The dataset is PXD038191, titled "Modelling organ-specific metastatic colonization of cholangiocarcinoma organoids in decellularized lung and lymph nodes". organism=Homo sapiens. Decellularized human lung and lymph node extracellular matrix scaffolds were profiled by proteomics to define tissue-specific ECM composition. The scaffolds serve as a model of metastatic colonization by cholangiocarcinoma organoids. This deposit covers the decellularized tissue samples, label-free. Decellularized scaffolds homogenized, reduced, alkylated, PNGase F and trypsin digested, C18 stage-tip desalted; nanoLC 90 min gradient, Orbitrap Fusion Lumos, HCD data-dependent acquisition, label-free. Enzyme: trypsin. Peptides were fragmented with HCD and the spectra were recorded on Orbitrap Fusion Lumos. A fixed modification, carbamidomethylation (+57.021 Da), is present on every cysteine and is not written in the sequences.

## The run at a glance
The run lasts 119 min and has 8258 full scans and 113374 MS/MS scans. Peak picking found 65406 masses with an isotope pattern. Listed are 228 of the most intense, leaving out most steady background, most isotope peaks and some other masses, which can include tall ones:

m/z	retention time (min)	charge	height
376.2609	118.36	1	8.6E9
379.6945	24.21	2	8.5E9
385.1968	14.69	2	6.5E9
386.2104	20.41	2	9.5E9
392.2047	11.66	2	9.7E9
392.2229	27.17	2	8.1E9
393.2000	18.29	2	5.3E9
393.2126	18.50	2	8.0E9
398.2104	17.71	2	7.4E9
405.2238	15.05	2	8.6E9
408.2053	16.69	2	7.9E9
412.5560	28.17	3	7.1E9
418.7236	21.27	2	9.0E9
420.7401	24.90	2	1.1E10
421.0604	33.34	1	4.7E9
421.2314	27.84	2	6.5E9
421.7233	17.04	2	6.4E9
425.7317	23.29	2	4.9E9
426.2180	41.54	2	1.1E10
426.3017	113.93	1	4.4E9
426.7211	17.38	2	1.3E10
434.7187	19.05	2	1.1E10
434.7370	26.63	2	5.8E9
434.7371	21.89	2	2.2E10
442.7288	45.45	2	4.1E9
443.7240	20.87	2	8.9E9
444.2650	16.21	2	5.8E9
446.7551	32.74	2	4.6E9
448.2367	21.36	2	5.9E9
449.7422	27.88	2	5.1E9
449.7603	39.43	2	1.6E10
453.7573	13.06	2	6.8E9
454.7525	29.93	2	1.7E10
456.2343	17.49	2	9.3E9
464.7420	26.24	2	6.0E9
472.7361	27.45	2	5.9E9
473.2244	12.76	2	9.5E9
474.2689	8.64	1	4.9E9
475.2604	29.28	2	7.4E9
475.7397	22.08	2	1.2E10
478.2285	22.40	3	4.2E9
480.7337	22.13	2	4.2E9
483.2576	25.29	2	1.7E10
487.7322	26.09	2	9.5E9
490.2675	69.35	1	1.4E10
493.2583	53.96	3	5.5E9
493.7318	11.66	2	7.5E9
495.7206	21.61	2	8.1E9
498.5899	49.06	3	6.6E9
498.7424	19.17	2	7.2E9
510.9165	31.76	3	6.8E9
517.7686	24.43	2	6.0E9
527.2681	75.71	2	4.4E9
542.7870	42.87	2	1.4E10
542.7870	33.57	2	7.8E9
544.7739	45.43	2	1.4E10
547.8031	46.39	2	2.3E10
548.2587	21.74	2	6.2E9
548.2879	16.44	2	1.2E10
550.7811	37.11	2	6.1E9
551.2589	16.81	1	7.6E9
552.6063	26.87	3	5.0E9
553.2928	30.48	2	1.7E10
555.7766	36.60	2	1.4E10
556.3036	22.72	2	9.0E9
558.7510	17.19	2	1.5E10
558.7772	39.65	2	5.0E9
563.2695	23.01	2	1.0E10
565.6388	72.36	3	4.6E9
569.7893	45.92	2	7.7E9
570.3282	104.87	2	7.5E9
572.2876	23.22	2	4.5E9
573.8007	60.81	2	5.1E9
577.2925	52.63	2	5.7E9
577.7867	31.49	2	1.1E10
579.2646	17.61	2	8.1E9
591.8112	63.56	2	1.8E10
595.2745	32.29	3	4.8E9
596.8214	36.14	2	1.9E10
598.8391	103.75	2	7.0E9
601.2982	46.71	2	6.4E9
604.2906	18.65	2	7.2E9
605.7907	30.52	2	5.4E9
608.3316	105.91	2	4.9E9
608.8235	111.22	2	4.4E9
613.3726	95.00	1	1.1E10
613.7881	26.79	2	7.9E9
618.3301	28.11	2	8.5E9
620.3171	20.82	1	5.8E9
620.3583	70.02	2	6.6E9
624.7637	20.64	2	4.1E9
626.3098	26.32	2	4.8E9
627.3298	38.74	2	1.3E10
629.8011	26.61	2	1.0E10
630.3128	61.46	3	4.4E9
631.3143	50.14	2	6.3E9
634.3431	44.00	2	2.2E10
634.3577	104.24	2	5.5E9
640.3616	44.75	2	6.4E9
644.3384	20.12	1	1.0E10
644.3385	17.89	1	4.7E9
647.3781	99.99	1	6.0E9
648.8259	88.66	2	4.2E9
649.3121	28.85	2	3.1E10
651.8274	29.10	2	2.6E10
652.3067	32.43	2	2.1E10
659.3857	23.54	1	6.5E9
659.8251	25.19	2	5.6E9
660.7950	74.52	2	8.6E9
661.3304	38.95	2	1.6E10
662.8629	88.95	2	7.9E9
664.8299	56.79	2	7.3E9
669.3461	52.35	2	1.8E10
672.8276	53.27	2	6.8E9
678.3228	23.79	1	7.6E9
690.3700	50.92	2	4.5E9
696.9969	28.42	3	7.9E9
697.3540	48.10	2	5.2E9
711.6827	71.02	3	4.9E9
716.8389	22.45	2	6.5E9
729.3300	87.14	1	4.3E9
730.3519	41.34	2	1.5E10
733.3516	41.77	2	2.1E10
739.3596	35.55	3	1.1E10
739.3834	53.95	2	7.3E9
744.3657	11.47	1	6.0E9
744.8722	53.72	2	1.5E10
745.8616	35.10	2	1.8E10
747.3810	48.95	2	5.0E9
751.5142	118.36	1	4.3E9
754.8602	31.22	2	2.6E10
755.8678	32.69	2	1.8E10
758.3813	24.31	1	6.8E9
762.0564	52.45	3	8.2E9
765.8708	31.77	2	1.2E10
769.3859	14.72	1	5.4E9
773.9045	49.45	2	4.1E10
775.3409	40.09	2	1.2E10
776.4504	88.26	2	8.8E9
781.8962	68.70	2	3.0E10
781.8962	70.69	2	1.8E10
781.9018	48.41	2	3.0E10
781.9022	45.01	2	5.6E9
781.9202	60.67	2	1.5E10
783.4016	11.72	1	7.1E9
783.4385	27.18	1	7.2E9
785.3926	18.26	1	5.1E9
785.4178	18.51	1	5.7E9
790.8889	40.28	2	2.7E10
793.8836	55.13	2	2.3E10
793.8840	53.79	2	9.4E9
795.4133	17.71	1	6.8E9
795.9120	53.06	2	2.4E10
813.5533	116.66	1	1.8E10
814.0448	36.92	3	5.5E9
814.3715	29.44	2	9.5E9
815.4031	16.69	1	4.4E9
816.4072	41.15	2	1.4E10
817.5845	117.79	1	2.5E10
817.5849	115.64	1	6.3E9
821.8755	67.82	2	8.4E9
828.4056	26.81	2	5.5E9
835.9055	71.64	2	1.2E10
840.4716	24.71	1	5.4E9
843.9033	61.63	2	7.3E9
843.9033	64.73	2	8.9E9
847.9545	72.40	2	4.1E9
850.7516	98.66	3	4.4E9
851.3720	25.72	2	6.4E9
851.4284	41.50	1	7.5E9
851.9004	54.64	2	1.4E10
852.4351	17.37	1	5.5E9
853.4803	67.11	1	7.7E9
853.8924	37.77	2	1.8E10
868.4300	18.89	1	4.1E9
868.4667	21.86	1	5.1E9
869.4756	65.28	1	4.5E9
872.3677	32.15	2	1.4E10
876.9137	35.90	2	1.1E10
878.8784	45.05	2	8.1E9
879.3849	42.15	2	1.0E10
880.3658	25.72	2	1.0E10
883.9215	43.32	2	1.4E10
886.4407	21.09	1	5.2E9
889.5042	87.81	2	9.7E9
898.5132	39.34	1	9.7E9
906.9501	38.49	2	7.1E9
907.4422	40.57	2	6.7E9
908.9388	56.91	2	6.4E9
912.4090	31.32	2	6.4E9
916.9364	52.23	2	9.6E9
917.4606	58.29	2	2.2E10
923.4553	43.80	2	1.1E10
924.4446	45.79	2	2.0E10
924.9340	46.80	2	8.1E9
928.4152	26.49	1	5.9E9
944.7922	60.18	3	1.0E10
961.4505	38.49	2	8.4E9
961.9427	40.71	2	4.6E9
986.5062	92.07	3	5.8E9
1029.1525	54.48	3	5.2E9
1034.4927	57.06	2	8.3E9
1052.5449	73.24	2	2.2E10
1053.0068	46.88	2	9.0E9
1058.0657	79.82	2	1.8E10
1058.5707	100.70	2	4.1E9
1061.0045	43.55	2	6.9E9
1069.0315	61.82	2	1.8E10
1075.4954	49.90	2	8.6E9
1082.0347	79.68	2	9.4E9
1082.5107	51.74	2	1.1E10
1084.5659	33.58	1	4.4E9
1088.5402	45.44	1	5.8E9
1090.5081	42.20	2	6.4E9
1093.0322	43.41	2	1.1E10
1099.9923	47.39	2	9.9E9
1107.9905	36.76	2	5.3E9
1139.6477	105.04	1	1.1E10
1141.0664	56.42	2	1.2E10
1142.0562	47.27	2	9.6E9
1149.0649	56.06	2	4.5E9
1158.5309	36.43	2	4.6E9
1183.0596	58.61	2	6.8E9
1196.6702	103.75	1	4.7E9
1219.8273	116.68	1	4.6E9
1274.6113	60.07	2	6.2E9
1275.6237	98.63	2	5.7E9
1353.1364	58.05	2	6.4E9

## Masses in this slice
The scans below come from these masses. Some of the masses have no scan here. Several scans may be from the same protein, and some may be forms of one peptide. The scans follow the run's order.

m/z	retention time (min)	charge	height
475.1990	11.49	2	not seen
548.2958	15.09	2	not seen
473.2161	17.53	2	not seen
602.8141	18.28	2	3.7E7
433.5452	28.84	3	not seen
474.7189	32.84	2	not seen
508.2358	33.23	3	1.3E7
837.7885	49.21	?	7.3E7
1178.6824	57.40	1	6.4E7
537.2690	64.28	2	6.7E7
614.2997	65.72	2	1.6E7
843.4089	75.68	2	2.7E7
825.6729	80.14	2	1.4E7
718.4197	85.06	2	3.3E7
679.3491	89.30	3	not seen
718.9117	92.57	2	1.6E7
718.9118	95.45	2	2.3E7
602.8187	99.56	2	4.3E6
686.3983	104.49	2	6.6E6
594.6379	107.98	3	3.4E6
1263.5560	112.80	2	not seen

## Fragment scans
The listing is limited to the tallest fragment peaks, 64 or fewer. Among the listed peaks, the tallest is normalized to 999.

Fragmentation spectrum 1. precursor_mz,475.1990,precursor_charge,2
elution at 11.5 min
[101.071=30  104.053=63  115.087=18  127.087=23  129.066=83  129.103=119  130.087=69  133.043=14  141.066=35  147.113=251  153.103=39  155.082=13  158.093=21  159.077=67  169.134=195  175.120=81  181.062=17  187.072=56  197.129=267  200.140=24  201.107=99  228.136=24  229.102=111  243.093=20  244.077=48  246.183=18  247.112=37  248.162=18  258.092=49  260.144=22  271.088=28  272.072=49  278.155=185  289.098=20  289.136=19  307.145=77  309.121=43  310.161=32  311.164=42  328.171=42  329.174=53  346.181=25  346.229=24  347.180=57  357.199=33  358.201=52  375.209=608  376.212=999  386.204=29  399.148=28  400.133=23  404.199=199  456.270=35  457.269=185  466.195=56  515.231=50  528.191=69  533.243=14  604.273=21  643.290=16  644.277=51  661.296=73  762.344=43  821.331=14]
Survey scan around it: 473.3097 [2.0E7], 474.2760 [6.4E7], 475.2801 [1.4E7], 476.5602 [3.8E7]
Peaks accounted for:
147.11: y1+
307.15: y2+
404.20: y3+
533.24: y4+
661.30: y5+
821.33: y6+
289.10: b2+
129.10: y1-H2O+
130.09: y1-NH3+
289.14: y2-H2O+
515.23: y4-H2O+
643.29: y5-H2O+
644.28: y5-NH3+
271.09: b2-H2O+
272.07: b2-NH3+
399.15: b3-H2O+
400.13: b3-NH3+
528.19: b4-H2O+
101.07: a1+
466.20: parent-H2O++
133.04: immonium C(cam)
Proposed sequence: QCQEPCK - 99%
From: Fibrinogen gamma chain (FGG, P02679)

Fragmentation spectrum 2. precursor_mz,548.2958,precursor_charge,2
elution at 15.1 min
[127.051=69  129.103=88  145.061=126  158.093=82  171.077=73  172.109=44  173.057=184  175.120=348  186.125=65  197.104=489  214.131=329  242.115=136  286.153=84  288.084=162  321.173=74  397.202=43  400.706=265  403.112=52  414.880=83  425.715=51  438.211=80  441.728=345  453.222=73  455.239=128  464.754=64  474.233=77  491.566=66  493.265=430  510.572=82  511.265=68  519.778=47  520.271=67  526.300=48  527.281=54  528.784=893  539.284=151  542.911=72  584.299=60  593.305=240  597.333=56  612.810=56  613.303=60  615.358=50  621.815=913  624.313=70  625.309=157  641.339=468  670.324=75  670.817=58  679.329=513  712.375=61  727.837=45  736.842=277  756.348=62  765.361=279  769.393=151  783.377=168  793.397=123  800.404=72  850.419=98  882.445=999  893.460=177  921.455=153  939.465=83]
Peaks accounted for:
175.12: y1+
712.38: y8+
286.15: b2+
624.31: b6+
158.09: y1-NH3+
214.13: y2-H2O+
511.27: y6-NH3+
539.28: parent-NH3++
Proposed sequence: ERPSPGPAAGR at M+1 - 35%; alternatively none of these - 65%
From: OTU domain-containing protein 7A (OTUD7A, Q8TE49), if the peptide is right

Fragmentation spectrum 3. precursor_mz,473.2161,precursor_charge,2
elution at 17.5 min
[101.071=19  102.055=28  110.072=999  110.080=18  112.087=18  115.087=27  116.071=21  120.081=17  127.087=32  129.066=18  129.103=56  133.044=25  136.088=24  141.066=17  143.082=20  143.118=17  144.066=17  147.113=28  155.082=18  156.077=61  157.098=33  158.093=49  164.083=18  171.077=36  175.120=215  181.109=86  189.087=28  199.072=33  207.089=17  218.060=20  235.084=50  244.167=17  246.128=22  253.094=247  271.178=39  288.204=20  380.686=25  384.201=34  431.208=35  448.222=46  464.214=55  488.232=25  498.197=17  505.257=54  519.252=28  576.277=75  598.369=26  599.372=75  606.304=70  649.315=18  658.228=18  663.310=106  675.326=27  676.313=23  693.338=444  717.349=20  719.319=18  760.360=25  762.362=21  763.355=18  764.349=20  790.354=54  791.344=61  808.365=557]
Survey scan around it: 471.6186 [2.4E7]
Peaks accounted for:
175.12: y1+
288.20: y2+
505.26: y4+
606.30: y5+
693.34: y6+
808.37: y7+
253.09: b2+
498.20: b5+
658.23: b6+
158.09: y1-NH3+
271.18: y2-NH3+
431.21: y3-NH3+
488.23: y4-NH3+
675.33: y6-H2O+
676.31: y6-NH3+
790.35: y7-H2O+
791.34: y7-NH3+
235.08: b2-H2O+
464.21: parent-H2O++
171.08: internal ST-H2O
189.09: internal ST
218.06: internal GC
110.07: immonium H
112.09: immonium R-NH3
133.04: immonium C(cam)
Proposed sequence: HN(deam)STGCLR - 99%
From: Clusterin (CLU, P10909)

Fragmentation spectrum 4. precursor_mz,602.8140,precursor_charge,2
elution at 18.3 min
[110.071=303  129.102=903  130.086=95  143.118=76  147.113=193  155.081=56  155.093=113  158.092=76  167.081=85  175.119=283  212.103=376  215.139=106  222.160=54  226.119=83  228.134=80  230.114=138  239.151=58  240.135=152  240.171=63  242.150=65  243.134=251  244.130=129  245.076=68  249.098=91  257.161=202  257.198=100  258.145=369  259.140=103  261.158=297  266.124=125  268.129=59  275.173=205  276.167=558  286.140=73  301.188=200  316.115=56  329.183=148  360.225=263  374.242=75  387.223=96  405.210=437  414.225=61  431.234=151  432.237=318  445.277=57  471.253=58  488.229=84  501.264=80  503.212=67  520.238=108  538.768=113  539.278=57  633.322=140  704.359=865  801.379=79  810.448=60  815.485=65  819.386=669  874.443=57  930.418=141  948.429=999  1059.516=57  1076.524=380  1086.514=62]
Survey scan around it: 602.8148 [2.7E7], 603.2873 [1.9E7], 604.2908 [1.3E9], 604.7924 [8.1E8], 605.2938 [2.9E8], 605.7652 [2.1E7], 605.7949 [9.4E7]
Peaks accounted for:
175.12: y1+
276.17: y2+
405.21: y3+
520.24: y4+
633.32: y5+
704.36: y6+
819.39: y7+
948.43: y8+
1076.52: y9+
538.77: y9++
257.20: b2+
501.26: b4+
158.09: y1-NH3+
259.14: y2-NH3+
503.21: y4-NH3+
801.38: y7-H2O+
930.42: y8-H2O+
240.17: b2-NH3+
240.14: internal KE-H2O
245.08: internal ED
258.15: internal KE
316.12: internal EDA
Proposed sequence: KKEDALN(deam)ETR - 99%
From: Clusterin (CLU, P10909)

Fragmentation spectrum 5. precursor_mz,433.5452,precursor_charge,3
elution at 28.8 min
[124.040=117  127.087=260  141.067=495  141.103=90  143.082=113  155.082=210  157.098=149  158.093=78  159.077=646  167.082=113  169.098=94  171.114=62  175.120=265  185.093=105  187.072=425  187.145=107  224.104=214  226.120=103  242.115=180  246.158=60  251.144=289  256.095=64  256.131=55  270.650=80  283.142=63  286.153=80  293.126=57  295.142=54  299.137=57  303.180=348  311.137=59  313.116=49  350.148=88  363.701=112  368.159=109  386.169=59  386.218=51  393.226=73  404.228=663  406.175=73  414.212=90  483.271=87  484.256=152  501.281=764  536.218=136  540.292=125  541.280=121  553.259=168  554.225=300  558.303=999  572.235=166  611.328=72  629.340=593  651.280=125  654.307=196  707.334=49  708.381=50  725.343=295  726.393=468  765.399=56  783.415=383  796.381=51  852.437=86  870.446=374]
Peaks accounted for:
175.12: y1+
246.16: y2+
303.18: y3+
404.23: y4+
501.28: y5+
251.14: y5++
558.30: y6+
629.34: y7+
726.39: y8+
363.70: y8++
783.42: y9+
870.45: y10+
484.26: y11++
187.07: b2+
572.24: b7+
158.09: y1-NH3+
286.15: y3-NH3+
386.22: y4-H2O+
483.27: y5-H2O+
540.29: y6-H2O+
541.28: y6-NH3+
270.65: y6-H2O++
611.33: y7-H2O+
708.38: y8-H2O+
765.40: y9-H2O+
852.44: y10-H2O+
256.10: b3-H2O+
313.12: b4-H2O+
554.23: b7-H2O+
651.28: b8-H2O+
159.08: a2+
127.09: internal GP-CO
141.10: internal PA-CO
155.08: internal GP
157.10: internal PS-CO
167.08: internal PS-H2O
169.10: internal PA
185.09: internal PS
224.10: internal SGP-H2O
226.12: internal GPA
242.12: internal SGP
256.13: internal GPT
283.14: internal GPAG
299.14: internal GPSG
Proposed sequence: GESGPSGPAGPTGAR at M+1 - 90%
From: Collagen alpha-1(I) chain (COL1A1, P02452)

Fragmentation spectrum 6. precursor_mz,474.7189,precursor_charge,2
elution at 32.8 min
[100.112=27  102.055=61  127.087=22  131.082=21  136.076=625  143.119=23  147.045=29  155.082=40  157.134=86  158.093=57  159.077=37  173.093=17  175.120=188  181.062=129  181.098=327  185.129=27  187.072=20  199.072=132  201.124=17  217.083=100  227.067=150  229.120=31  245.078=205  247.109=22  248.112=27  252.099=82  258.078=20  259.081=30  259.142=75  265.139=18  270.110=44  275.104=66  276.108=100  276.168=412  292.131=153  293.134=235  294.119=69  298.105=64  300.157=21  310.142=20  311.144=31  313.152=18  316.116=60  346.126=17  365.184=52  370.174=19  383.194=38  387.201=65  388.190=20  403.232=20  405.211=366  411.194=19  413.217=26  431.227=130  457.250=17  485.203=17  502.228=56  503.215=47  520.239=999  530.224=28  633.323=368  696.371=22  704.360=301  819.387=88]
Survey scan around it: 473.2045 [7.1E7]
Against scan 4, this peptide measures about 256.19 Da lighter. Recurring here: that scan's y1+, y2+, y3+, y4+, y5+, y6+ and y7+. Shifted by that mass: that scan's b4+ to 245.08 (b2+ here).
Peaks accounted for:
175.12: y1+
276.17: y2+
405.21: y3+
520.24: y4+
633.32: y5+
704.36: y6+
819.39: y7+
245.08: b2+
316.12: b3+
158.09: y1-NH3+
259.14: y2-NH3+
387.20: y3-H2O+
502.23: y4-H2O+
503.22: y4-NH3+
227.07: b2-H2O+
298.11: b3-H2O+
411.19: b4-H2O+
102.06: a1+
217.08: a2+
157.13: internal AL-CO
159.08: internal DA-CO
185.13: internal AL
187.07: internal DA
201.12: internal LN(deam)-CO
229.12: internal LN(deam)
300.16: internal DAL
346.13: internal N(deam)ET
Proposed sequence: EDALN(deam)ETR - 99%
From: Clusterin (CLU, P10909)

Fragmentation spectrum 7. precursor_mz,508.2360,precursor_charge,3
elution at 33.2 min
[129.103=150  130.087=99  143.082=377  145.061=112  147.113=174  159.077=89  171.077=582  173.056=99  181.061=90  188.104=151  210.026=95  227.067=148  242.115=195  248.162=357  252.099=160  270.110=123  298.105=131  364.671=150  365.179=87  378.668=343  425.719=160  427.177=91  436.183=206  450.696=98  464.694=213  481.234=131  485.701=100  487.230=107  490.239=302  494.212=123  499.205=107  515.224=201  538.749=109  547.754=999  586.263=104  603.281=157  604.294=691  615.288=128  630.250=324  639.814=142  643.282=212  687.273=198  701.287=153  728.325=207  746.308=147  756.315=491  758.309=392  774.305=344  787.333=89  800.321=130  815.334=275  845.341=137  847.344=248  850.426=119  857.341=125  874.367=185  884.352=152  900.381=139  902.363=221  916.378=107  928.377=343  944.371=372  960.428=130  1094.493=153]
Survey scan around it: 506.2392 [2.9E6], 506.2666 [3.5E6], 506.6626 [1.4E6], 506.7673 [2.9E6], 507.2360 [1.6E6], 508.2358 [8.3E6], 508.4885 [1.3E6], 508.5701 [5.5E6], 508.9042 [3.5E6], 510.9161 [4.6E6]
Peaks accounted for:
147.11: y1+
248.16: y2+
850.43: y7+
425.72: y7++
490.24: y8++
1094.49: y9+
547.75: y9++
604.29: y10++
639.81: y11++
129.10: y1-H2O+
130.09: y1-NH3+
481.23: y8-H2O++
538.75: y9-H2O++
227.07: b2-H2O+
298.11: b3-H2O+
756.32: b7-H2O+
Proposed sequence: EDALN(deam)ETRESETK - 99%
From: Clusterin (CLU, P10909)

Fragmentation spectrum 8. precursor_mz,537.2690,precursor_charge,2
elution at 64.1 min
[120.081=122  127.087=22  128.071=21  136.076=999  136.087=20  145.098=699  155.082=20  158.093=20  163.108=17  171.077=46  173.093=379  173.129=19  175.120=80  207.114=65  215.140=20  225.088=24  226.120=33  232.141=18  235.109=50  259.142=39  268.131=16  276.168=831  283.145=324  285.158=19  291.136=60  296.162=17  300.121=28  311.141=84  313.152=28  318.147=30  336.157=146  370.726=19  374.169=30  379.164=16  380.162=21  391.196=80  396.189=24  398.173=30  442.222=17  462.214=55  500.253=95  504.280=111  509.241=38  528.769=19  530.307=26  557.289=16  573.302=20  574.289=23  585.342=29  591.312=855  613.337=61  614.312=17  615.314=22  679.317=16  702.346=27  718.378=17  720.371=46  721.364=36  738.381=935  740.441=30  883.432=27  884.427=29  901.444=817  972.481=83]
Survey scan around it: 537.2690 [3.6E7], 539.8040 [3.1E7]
Peaks accounted for:
175.12: y1+
276.17: y2+
391.20: y3+
504.28: y4+
591.31: y5+
296.16: y5++
738.38: y6+
901.44: y7+
972.48: y8+
173.09: b2+
336.16: b3+
158.09: y1-NH3+
259.14: y2-NH3+
374.17: y3-NH3+
573.30: y5-H2O+
574.29: y5-NH3+
720.37: y6-H2O+
883.43: y7-H2O+
884.43: y7-NH3+
442.22: y7-H2O++
155.08: b2-H2O+
318.15: b3-H2O+
145.10: a2+
207.11: internal AY-CO
235.11: internal AY
283.15: internal YF-CO
311.14: internal YF
380.16: internal YFS-H2O
398.17: internal YFS
120.08: immonium F
136.08: immonium Y
Proposed sequence: TAYFSLDTR - 99%
From: Cadherin-1 (CDH1, P12830)

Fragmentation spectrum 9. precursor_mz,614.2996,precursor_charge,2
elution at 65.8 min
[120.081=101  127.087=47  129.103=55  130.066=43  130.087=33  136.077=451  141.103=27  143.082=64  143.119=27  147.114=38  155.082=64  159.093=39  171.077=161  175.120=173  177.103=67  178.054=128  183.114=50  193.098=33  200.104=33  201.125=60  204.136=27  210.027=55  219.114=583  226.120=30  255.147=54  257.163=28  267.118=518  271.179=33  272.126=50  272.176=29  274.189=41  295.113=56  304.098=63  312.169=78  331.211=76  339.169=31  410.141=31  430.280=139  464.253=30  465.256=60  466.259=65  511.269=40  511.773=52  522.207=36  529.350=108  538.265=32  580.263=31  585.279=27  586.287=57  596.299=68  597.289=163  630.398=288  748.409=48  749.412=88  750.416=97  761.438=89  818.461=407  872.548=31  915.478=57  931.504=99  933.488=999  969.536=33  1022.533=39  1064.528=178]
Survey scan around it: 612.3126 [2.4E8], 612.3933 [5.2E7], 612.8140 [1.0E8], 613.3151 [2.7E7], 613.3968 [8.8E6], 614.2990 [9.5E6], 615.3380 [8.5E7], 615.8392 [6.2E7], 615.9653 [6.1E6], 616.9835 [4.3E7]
Peaks accounted for:
175.12: y1+
274.19: y2+
430.28: y4+
529.35: y5+
630.40: y6+
761.44: y7+
818.46: y8+
933.49: y9+
1064.53: y10+
295.11: b2+
410.14: b3+
257.16: y2-NH3+
915.48: y9-H2O+
267.12: a2+
183.11: internal TV-H2O
201.13: internal TV
304.10: internal MDG
136.08: immonium Y
Proposed sequence: YMDGMTVGVVR - 99%
From: Fibulin-1 (FBLN1, P23142)

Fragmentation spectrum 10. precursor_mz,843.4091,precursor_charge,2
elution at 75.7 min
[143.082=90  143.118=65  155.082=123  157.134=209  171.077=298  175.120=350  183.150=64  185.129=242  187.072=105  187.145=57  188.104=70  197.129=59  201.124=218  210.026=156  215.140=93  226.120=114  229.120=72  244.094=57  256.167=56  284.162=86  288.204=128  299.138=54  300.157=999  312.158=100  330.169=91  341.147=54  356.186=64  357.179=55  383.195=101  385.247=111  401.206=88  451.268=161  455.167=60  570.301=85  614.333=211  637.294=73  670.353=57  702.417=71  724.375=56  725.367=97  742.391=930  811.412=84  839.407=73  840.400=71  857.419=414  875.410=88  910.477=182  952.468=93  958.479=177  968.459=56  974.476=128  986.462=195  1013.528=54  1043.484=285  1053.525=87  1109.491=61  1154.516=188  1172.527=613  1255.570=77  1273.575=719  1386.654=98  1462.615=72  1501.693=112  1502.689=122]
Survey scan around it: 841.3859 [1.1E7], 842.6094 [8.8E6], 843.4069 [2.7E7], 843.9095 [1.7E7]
Peaks accounted for:
175.12: y1+
288.20: y2+
451.27: y3+
614.33: y4+
742.39: y5+
857.42: y6+
986.46: y7+
1043.48: y8+
1172.53: y9+
1273.58: y10+
637.29: y10++
1386.65: y11+
1501.69: y12+
185.13: b2+
300.16: b3+
725.37: y5-NH3+
839.41: y6-H2O+
840.40: y6-NH3+
968.46: y7-H2O+
1154.52: y9-H2O+
1255.57: y10-H2O+
157.13: a2+
187.07: internal AN(deam)
187.15: internal LT-CO
197.13: internal LT-H2O
201.12: internal N(deam)L-CO
215.14: internal LT
229.12: internal N(deam)L
244.09: internal DQ
312.16: internal N(deam)LT-H2O
330.17: internal N(deam)LT
401.21: internal AN(deam)LT
1502.69: y12+ M+1
Proposed sequence: LAN(deam)LTQ(deam)GEDQYYLR - 99%
From: Clusterin (CLU, P10909)

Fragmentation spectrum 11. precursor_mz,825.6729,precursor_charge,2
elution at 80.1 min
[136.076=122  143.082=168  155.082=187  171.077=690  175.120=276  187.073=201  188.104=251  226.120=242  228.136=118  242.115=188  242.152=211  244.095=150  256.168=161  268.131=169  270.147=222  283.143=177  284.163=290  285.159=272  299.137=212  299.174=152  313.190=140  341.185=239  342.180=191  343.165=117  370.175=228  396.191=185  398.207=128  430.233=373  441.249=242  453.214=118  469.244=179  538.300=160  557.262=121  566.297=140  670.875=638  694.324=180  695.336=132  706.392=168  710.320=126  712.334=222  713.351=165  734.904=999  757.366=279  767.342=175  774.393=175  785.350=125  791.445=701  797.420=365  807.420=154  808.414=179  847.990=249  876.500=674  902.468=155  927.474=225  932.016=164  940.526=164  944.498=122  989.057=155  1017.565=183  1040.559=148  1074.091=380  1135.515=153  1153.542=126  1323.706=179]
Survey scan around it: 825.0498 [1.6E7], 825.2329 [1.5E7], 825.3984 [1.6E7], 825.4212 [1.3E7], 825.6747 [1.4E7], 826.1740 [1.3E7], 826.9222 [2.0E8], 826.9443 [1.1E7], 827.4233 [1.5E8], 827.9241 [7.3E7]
Peaks accounted for: none
Proposed sequence: unassigned

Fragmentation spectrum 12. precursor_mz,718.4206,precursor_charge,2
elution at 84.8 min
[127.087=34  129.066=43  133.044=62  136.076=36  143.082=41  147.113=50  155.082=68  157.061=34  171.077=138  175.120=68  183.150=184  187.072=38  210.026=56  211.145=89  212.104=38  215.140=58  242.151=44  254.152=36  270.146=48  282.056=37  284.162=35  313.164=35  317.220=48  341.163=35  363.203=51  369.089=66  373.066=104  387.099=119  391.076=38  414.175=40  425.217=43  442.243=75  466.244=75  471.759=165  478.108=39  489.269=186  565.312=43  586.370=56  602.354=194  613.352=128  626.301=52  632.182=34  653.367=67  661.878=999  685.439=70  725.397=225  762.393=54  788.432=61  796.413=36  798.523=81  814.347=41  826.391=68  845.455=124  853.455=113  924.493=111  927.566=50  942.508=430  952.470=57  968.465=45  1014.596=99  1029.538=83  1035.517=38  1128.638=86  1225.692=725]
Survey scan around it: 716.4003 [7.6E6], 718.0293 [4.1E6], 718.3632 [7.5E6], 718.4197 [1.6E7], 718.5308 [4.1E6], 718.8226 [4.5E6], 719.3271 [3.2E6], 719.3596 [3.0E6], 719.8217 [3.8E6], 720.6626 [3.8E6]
Peaks accounted for:
175.12: y1+
586.37: y5+
685.44: y6+
798.52: y7+
927.57: y8+
1014.60: y9+
1128.64: y10+
1225.69: y11+
613.35: y11++
661.88: y12++
211.15: b2+
653.37: y12-NH3++
183.15: a2+
212.10: internal PN
Proposed sequence: LPPNSELVQAVLR - 99%
From: Left-right determination factor 2 (LEFTY2, O00292) (or a close relative)

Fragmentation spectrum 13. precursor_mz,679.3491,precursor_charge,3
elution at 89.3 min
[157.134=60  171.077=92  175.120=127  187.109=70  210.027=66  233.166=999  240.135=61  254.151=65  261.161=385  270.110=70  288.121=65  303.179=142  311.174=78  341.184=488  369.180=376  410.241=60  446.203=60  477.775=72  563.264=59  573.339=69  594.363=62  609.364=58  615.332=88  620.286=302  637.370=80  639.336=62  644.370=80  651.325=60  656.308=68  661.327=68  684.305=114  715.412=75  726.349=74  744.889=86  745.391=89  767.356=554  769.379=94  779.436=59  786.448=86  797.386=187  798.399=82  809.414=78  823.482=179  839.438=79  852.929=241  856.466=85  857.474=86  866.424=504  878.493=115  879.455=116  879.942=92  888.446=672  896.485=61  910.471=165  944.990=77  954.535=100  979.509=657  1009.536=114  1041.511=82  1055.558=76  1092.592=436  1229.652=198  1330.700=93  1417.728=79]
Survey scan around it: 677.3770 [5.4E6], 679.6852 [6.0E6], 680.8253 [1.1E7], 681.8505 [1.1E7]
Peaks accounted for:
175.12: y1+
303.18: y2+
563.26: y4+
620.29: y5+
767.36: y6+
866.42: y7+
979.51: y8+
1092.59: y9+
1229.65: y10+
615.33: y10++
1330.70: y11+
1417.73: y12+
744.89: y13++
809.41: y14++
852.93: y15++
888.45: y16++
944.99: y17++
261.16: b2+
233.17: a2+
270.11: internal ASE-H2O
288.12: internal ASE
745.39: y13++ M+1
Proposed sequence: FLASEASTHLLVFGMEQR - 99%
From: Left-right determination factor 2 (LEFTY2, O00292)

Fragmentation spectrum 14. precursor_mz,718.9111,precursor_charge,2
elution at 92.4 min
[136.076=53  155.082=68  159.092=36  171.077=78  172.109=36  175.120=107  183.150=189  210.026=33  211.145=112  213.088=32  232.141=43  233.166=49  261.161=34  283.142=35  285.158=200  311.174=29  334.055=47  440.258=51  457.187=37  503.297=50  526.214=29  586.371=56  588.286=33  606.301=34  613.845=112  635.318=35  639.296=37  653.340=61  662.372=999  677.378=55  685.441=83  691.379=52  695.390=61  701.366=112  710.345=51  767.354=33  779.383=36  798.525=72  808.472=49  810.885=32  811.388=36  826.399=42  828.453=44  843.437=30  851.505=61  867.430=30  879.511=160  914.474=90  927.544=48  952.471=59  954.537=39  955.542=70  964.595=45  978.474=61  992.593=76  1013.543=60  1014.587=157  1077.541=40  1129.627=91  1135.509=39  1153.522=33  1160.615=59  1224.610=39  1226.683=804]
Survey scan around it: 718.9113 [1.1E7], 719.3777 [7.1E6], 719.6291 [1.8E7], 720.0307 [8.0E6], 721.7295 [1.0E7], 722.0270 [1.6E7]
Compared with scan 12, the neutral mass is about 0.98 Da heavier. The peaks in common include that scan's b2+, y1+, y5+, y6+ and y7+. Shifted by that mass, divided by the ion's charge: that scan's y10+ to 1129.63, y11+ to 1226.68, y11++ to 613.85, y12++ to 662.37.
Peaks accounted for:
175.12: y1+
586.37: y5+
685.44: y6+
798.53: y7+
1129.63: y10+
1226.68: y11+
613.85: y11++
662.37: y12++
211.15: b2+
639.30: b6+
183.15: a2+
213.09: internal PN(deam)
526.21: internal PPN(deam)SE
Proposed sequence: LPPN(deam)SELVQAVLR - 99%
From: Left-right determination factor 2 (LEFTY2, O00292) (or a close relative)

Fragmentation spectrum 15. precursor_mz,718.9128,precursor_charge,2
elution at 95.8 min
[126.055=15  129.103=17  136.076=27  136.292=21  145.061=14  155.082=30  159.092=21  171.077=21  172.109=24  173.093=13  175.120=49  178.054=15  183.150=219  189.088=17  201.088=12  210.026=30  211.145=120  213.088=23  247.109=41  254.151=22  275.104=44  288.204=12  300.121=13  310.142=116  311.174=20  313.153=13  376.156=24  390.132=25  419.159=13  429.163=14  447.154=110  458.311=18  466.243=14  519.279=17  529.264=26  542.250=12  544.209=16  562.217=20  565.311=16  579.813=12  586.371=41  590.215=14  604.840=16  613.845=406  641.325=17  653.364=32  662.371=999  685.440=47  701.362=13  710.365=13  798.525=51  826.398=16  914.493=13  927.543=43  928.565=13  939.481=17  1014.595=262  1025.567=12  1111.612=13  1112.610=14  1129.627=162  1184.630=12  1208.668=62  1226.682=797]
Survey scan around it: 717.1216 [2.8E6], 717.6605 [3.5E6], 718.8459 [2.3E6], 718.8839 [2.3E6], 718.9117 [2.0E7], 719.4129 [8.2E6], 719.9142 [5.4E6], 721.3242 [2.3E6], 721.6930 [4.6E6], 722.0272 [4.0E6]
Same precursor as scan 14, but 3 min later. Recurring here: scan 14's y1+, y5+, y6+, y7+, y10+, y11+, y11++ and y12++.
Peaks accounted for:
175.12: y1+
288.20: y2+
458.31: y4+
586.37: y5+
685.44: y6+
798.53: y7+
1014.60: y9+
1129.63: y10+
1226.68: y11+
613.85: y11++
662.37: y12++
211.15: b2+
1111.61: y10-H2O+
1112.61: y10-NH3+
1208.67: y11-H2O+
604.84: y11-H2O++
653.36: y12-H2O++
183.15: a2+
213.09: internal PN(deam)
300.12: internal PN(deam)S
310.14: internal PPN(deam)
429.16: internal PN(deam)SE
542.25: internal PN(deam)SEL
Proposed sequence: LPPN(deam)SELVQAVLR - 99%
From: Left-right determination factor 2 (LEFTY2, O00292) (or a close relative)

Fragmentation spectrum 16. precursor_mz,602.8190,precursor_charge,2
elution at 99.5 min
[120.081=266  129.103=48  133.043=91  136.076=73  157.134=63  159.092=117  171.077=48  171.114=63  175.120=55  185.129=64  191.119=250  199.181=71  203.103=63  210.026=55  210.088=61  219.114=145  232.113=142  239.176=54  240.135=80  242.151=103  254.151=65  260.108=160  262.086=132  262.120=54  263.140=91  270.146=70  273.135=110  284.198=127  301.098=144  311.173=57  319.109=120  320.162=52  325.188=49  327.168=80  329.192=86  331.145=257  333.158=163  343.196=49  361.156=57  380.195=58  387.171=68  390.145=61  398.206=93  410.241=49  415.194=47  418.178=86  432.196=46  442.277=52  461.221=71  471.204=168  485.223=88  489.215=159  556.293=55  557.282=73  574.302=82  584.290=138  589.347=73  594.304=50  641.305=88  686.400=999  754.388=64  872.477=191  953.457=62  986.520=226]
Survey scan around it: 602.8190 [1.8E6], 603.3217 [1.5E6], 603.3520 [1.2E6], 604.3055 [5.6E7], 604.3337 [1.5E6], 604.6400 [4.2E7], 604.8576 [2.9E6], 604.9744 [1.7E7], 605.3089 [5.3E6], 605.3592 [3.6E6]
Peaks accounted for:
175.12: y1+
329.19: y3+
442.28: y4+
589.35: y5+
686.40: y6+
872.48: y7+
986.52: y8+
219.11: b2+
333.16: b3+
191.12: a2+
594.30: parent-NH3++
120.08: immonium F
159.09: immonium W
Proposed sequence: AFNWPFLGPR - 99%
From: Left-right determination factor 2 (LEFTY2, O00292)

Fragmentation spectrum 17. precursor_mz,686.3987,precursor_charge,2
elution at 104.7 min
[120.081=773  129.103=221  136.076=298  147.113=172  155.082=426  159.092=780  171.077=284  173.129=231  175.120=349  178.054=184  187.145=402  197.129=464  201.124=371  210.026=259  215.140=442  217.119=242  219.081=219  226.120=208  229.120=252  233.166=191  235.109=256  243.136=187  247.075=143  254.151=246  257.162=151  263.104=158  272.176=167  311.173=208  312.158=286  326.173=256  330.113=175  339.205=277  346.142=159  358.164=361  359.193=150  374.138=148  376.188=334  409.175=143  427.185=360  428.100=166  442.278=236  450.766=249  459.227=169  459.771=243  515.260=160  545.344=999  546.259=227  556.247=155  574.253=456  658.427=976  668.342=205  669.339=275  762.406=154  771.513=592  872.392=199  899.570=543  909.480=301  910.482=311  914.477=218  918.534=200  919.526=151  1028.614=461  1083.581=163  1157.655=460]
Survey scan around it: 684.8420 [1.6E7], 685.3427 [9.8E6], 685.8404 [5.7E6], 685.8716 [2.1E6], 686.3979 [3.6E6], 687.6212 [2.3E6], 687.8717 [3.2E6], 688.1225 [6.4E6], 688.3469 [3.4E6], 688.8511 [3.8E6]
Peaks accounted for:
175.12: y1+
545.34: y5+
658.43: y6+
771.51: y7+
899.57: y8+
1028.61: y9+
1157.66: y10+
215.14: b2+
197.13: b2-H2O+
326.17: b3-H2O+
187.15: a2+
Proposed sequence: LTEEQLLGSLLR - 99%
From: Left-right determination factor 2 (LEFTY2, O00292)

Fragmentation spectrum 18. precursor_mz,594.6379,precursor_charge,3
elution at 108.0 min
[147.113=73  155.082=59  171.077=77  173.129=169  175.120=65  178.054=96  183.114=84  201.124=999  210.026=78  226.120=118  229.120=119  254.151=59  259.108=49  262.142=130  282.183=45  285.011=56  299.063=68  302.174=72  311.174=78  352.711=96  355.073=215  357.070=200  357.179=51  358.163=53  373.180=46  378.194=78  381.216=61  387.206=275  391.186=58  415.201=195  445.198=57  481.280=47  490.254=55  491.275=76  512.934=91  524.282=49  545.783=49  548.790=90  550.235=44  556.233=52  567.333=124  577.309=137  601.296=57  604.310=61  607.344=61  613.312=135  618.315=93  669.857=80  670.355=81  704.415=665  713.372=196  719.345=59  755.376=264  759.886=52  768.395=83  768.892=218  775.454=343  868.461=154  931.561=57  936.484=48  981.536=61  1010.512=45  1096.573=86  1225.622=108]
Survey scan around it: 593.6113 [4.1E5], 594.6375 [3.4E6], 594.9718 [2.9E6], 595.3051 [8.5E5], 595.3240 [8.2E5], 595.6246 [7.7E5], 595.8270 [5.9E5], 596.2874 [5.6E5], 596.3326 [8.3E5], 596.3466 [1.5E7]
Peaks accounted for:
147.11: y1+
262.14: y2+
391.19: y3+
490.25: y4+
618.32: y5+
755.38: y6+
378.19: y6++
868.46: y7+
981.54: y8+
491.28: y8++
1096.57: y9+
548.79: y9++
1225.62: y10+
613.31: y10++
669.86: y11++
713.37: y12++
229.12: b2+
357.18: b3+
373.18: y3-H2O+
601.30: y5-NH3+
604.31: y10-H2O++
768.40: y13-H2O++
768.89: y13-NH3++
1010.51: b9-NH3+
201.12: a2+
358.16: internal LED
445.20: internal SLED
670.36: y11++ M+1
Proposed sequence: DLQSLEDILHQVEN(deam)K - 99%
From: Fibrinogen gamma chain (FGG, P02679)

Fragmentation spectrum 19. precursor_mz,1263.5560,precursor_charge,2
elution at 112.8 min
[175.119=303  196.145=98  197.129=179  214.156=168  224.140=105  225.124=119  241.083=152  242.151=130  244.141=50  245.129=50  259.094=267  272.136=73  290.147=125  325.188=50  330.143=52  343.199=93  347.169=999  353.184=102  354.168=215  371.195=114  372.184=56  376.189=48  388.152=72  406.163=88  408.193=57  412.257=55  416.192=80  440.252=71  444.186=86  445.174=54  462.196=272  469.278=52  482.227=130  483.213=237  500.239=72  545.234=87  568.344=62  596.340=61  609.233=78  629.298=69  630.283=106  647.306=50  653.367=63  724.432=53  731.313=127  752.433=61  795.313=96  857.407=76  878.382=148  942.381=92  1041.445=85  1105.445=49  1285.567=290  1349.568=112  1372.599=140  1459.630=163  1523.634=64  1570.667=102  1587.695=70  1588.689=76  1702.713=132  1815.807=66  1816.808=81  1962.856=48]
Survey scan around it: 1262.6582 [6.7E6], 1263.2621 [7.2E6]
Peaks accounted for:
175.12: y1+
290.15: y2+
347.17: y3+
462.20: y4+
609.23: y5+
795.31: y6+
942.38: y7+
1105.45: y8+
1349.57: y10+
1523.63: y12+
242.15: b2+
371.20: b3+
500.24: b4+
647.31: b5+
272.14: y2-H2O+
330.14: y3-NH3+
444.19: y4-H2O+
445.17: y4-NH3+
545.23: y5-CH4SO+
731.31: y6-CH4SO+
878.38: y7-CH4SO+
1041.45: y8-CH4SO+
1285.57: y10-CH4SO+
1372.60: y11-CH4SO+
1459.63: y12-CH4SO+
1587.70: y13-CH4SO+
1702.71: y14-CH4SO+
1815.81: y15-CH4SO+
224.14: b2-H2O+
225.12: b2-NH3+
353.18: b3-H2O+
354.17: b3-NH3+
482.23: b4-H2O+
483.21: b4-NH3+
629.30: b5-H2O+
630.28: b5-NH3+
857.41: b7-H2O+
214.16: a2+
343.20: a3+
241.08: internal EE-H2O
245.13: internal PF
259.09: internal EE
376.19: internal FLN(deam)
388.15: internal EEF-H2O
406.16: internal EEF
408.19: internal PFY
1588.69: y13-CH4SO+ M+1
1816.81: y15-CH4SO+ M+1
Proposed sequence: QLEEFLN(deam)QSSPFYFWM(ox)N(deam)GDR - 65%; alternatively QLEEFLNQ(deam)SSPFYFWM(ox)N(deam)GDR - 25%
From: Clusterin (CLU, P10909)

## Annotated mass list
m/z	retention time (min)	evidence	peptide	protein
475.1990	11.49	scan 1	QCQEPCK	FGG
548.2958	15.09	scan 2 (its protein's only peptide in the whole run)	ERPSPGPAAGR at M+1 (only a guess)	OTUD7A, if the peptide is right (rests on one peptide)
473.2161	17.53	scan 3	HN(deam)STGCLR	CLU
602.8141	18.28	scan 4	KKEDALN(deam)ETR	CLU
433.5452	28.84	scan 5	GESGPSGPAGPTGAR at M+1	COL1A1
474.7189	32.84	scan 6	EDALN(deam)ETR	CLU
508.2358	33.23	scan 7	EDALN(deam)ETRESETK	CLU
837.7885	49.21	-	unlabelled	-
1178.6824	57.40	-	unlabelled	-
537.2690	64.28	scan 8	TAYFSLDTR	CDH1
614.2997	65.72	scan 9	YMDGMTVGVVR	FBLN1
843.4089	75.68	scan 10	LAN(deam)LTQ(deam)GEDQYYLR	CLU
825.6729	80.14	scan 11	unlabelled	-
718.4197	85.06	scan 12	LPPNSELVQAVLR	LEFTY2 (or a close relative)
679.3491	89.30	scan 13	FLASEASTHLLVFGMEQR	LEFTY2
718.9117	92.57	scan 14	LPPN(deam)SELVQAVLR	LEFTY2 (or a close relative)
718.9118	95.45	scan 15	LPPN(deam)SELVQAVLR	LEFTY2 (or a close relative)
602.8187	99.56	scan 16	AFNWPFLGPR	LEFTY2
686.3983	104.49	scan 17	LTEEQLLGSLLR	LEFTY2
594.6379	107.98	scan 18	DLQSLEDILHQVEN(deam)K	FGG
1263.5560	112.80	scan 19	QLEEFLN(deam)QSSPFYFWM(ox)N(deam)GDR (site uncertain)	CLU

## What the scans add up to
- Scans 1 and 18: 2 peptides of Fibrinogen gamma chain (FGG, P02679). These scans cover residues 65-79 and 160-166 of its 453 residues.
- Scans 3, 4, 6, 7, 10 and 19: 6 peptides of Clusterin (CLU, P10909). These scans cover residues 80-94, 139-158, 290-297 and 372-385 of its 449 residues.
- Scans 12, 13, 14, 15, 16 and 17: 4 peptides of Left-right determination factor 2 (LEFTY2, O00292). These scans cover residues 22-33, 89-119 and 305-314 of its 366 residues. 1 of the peptides could also come from a close relative.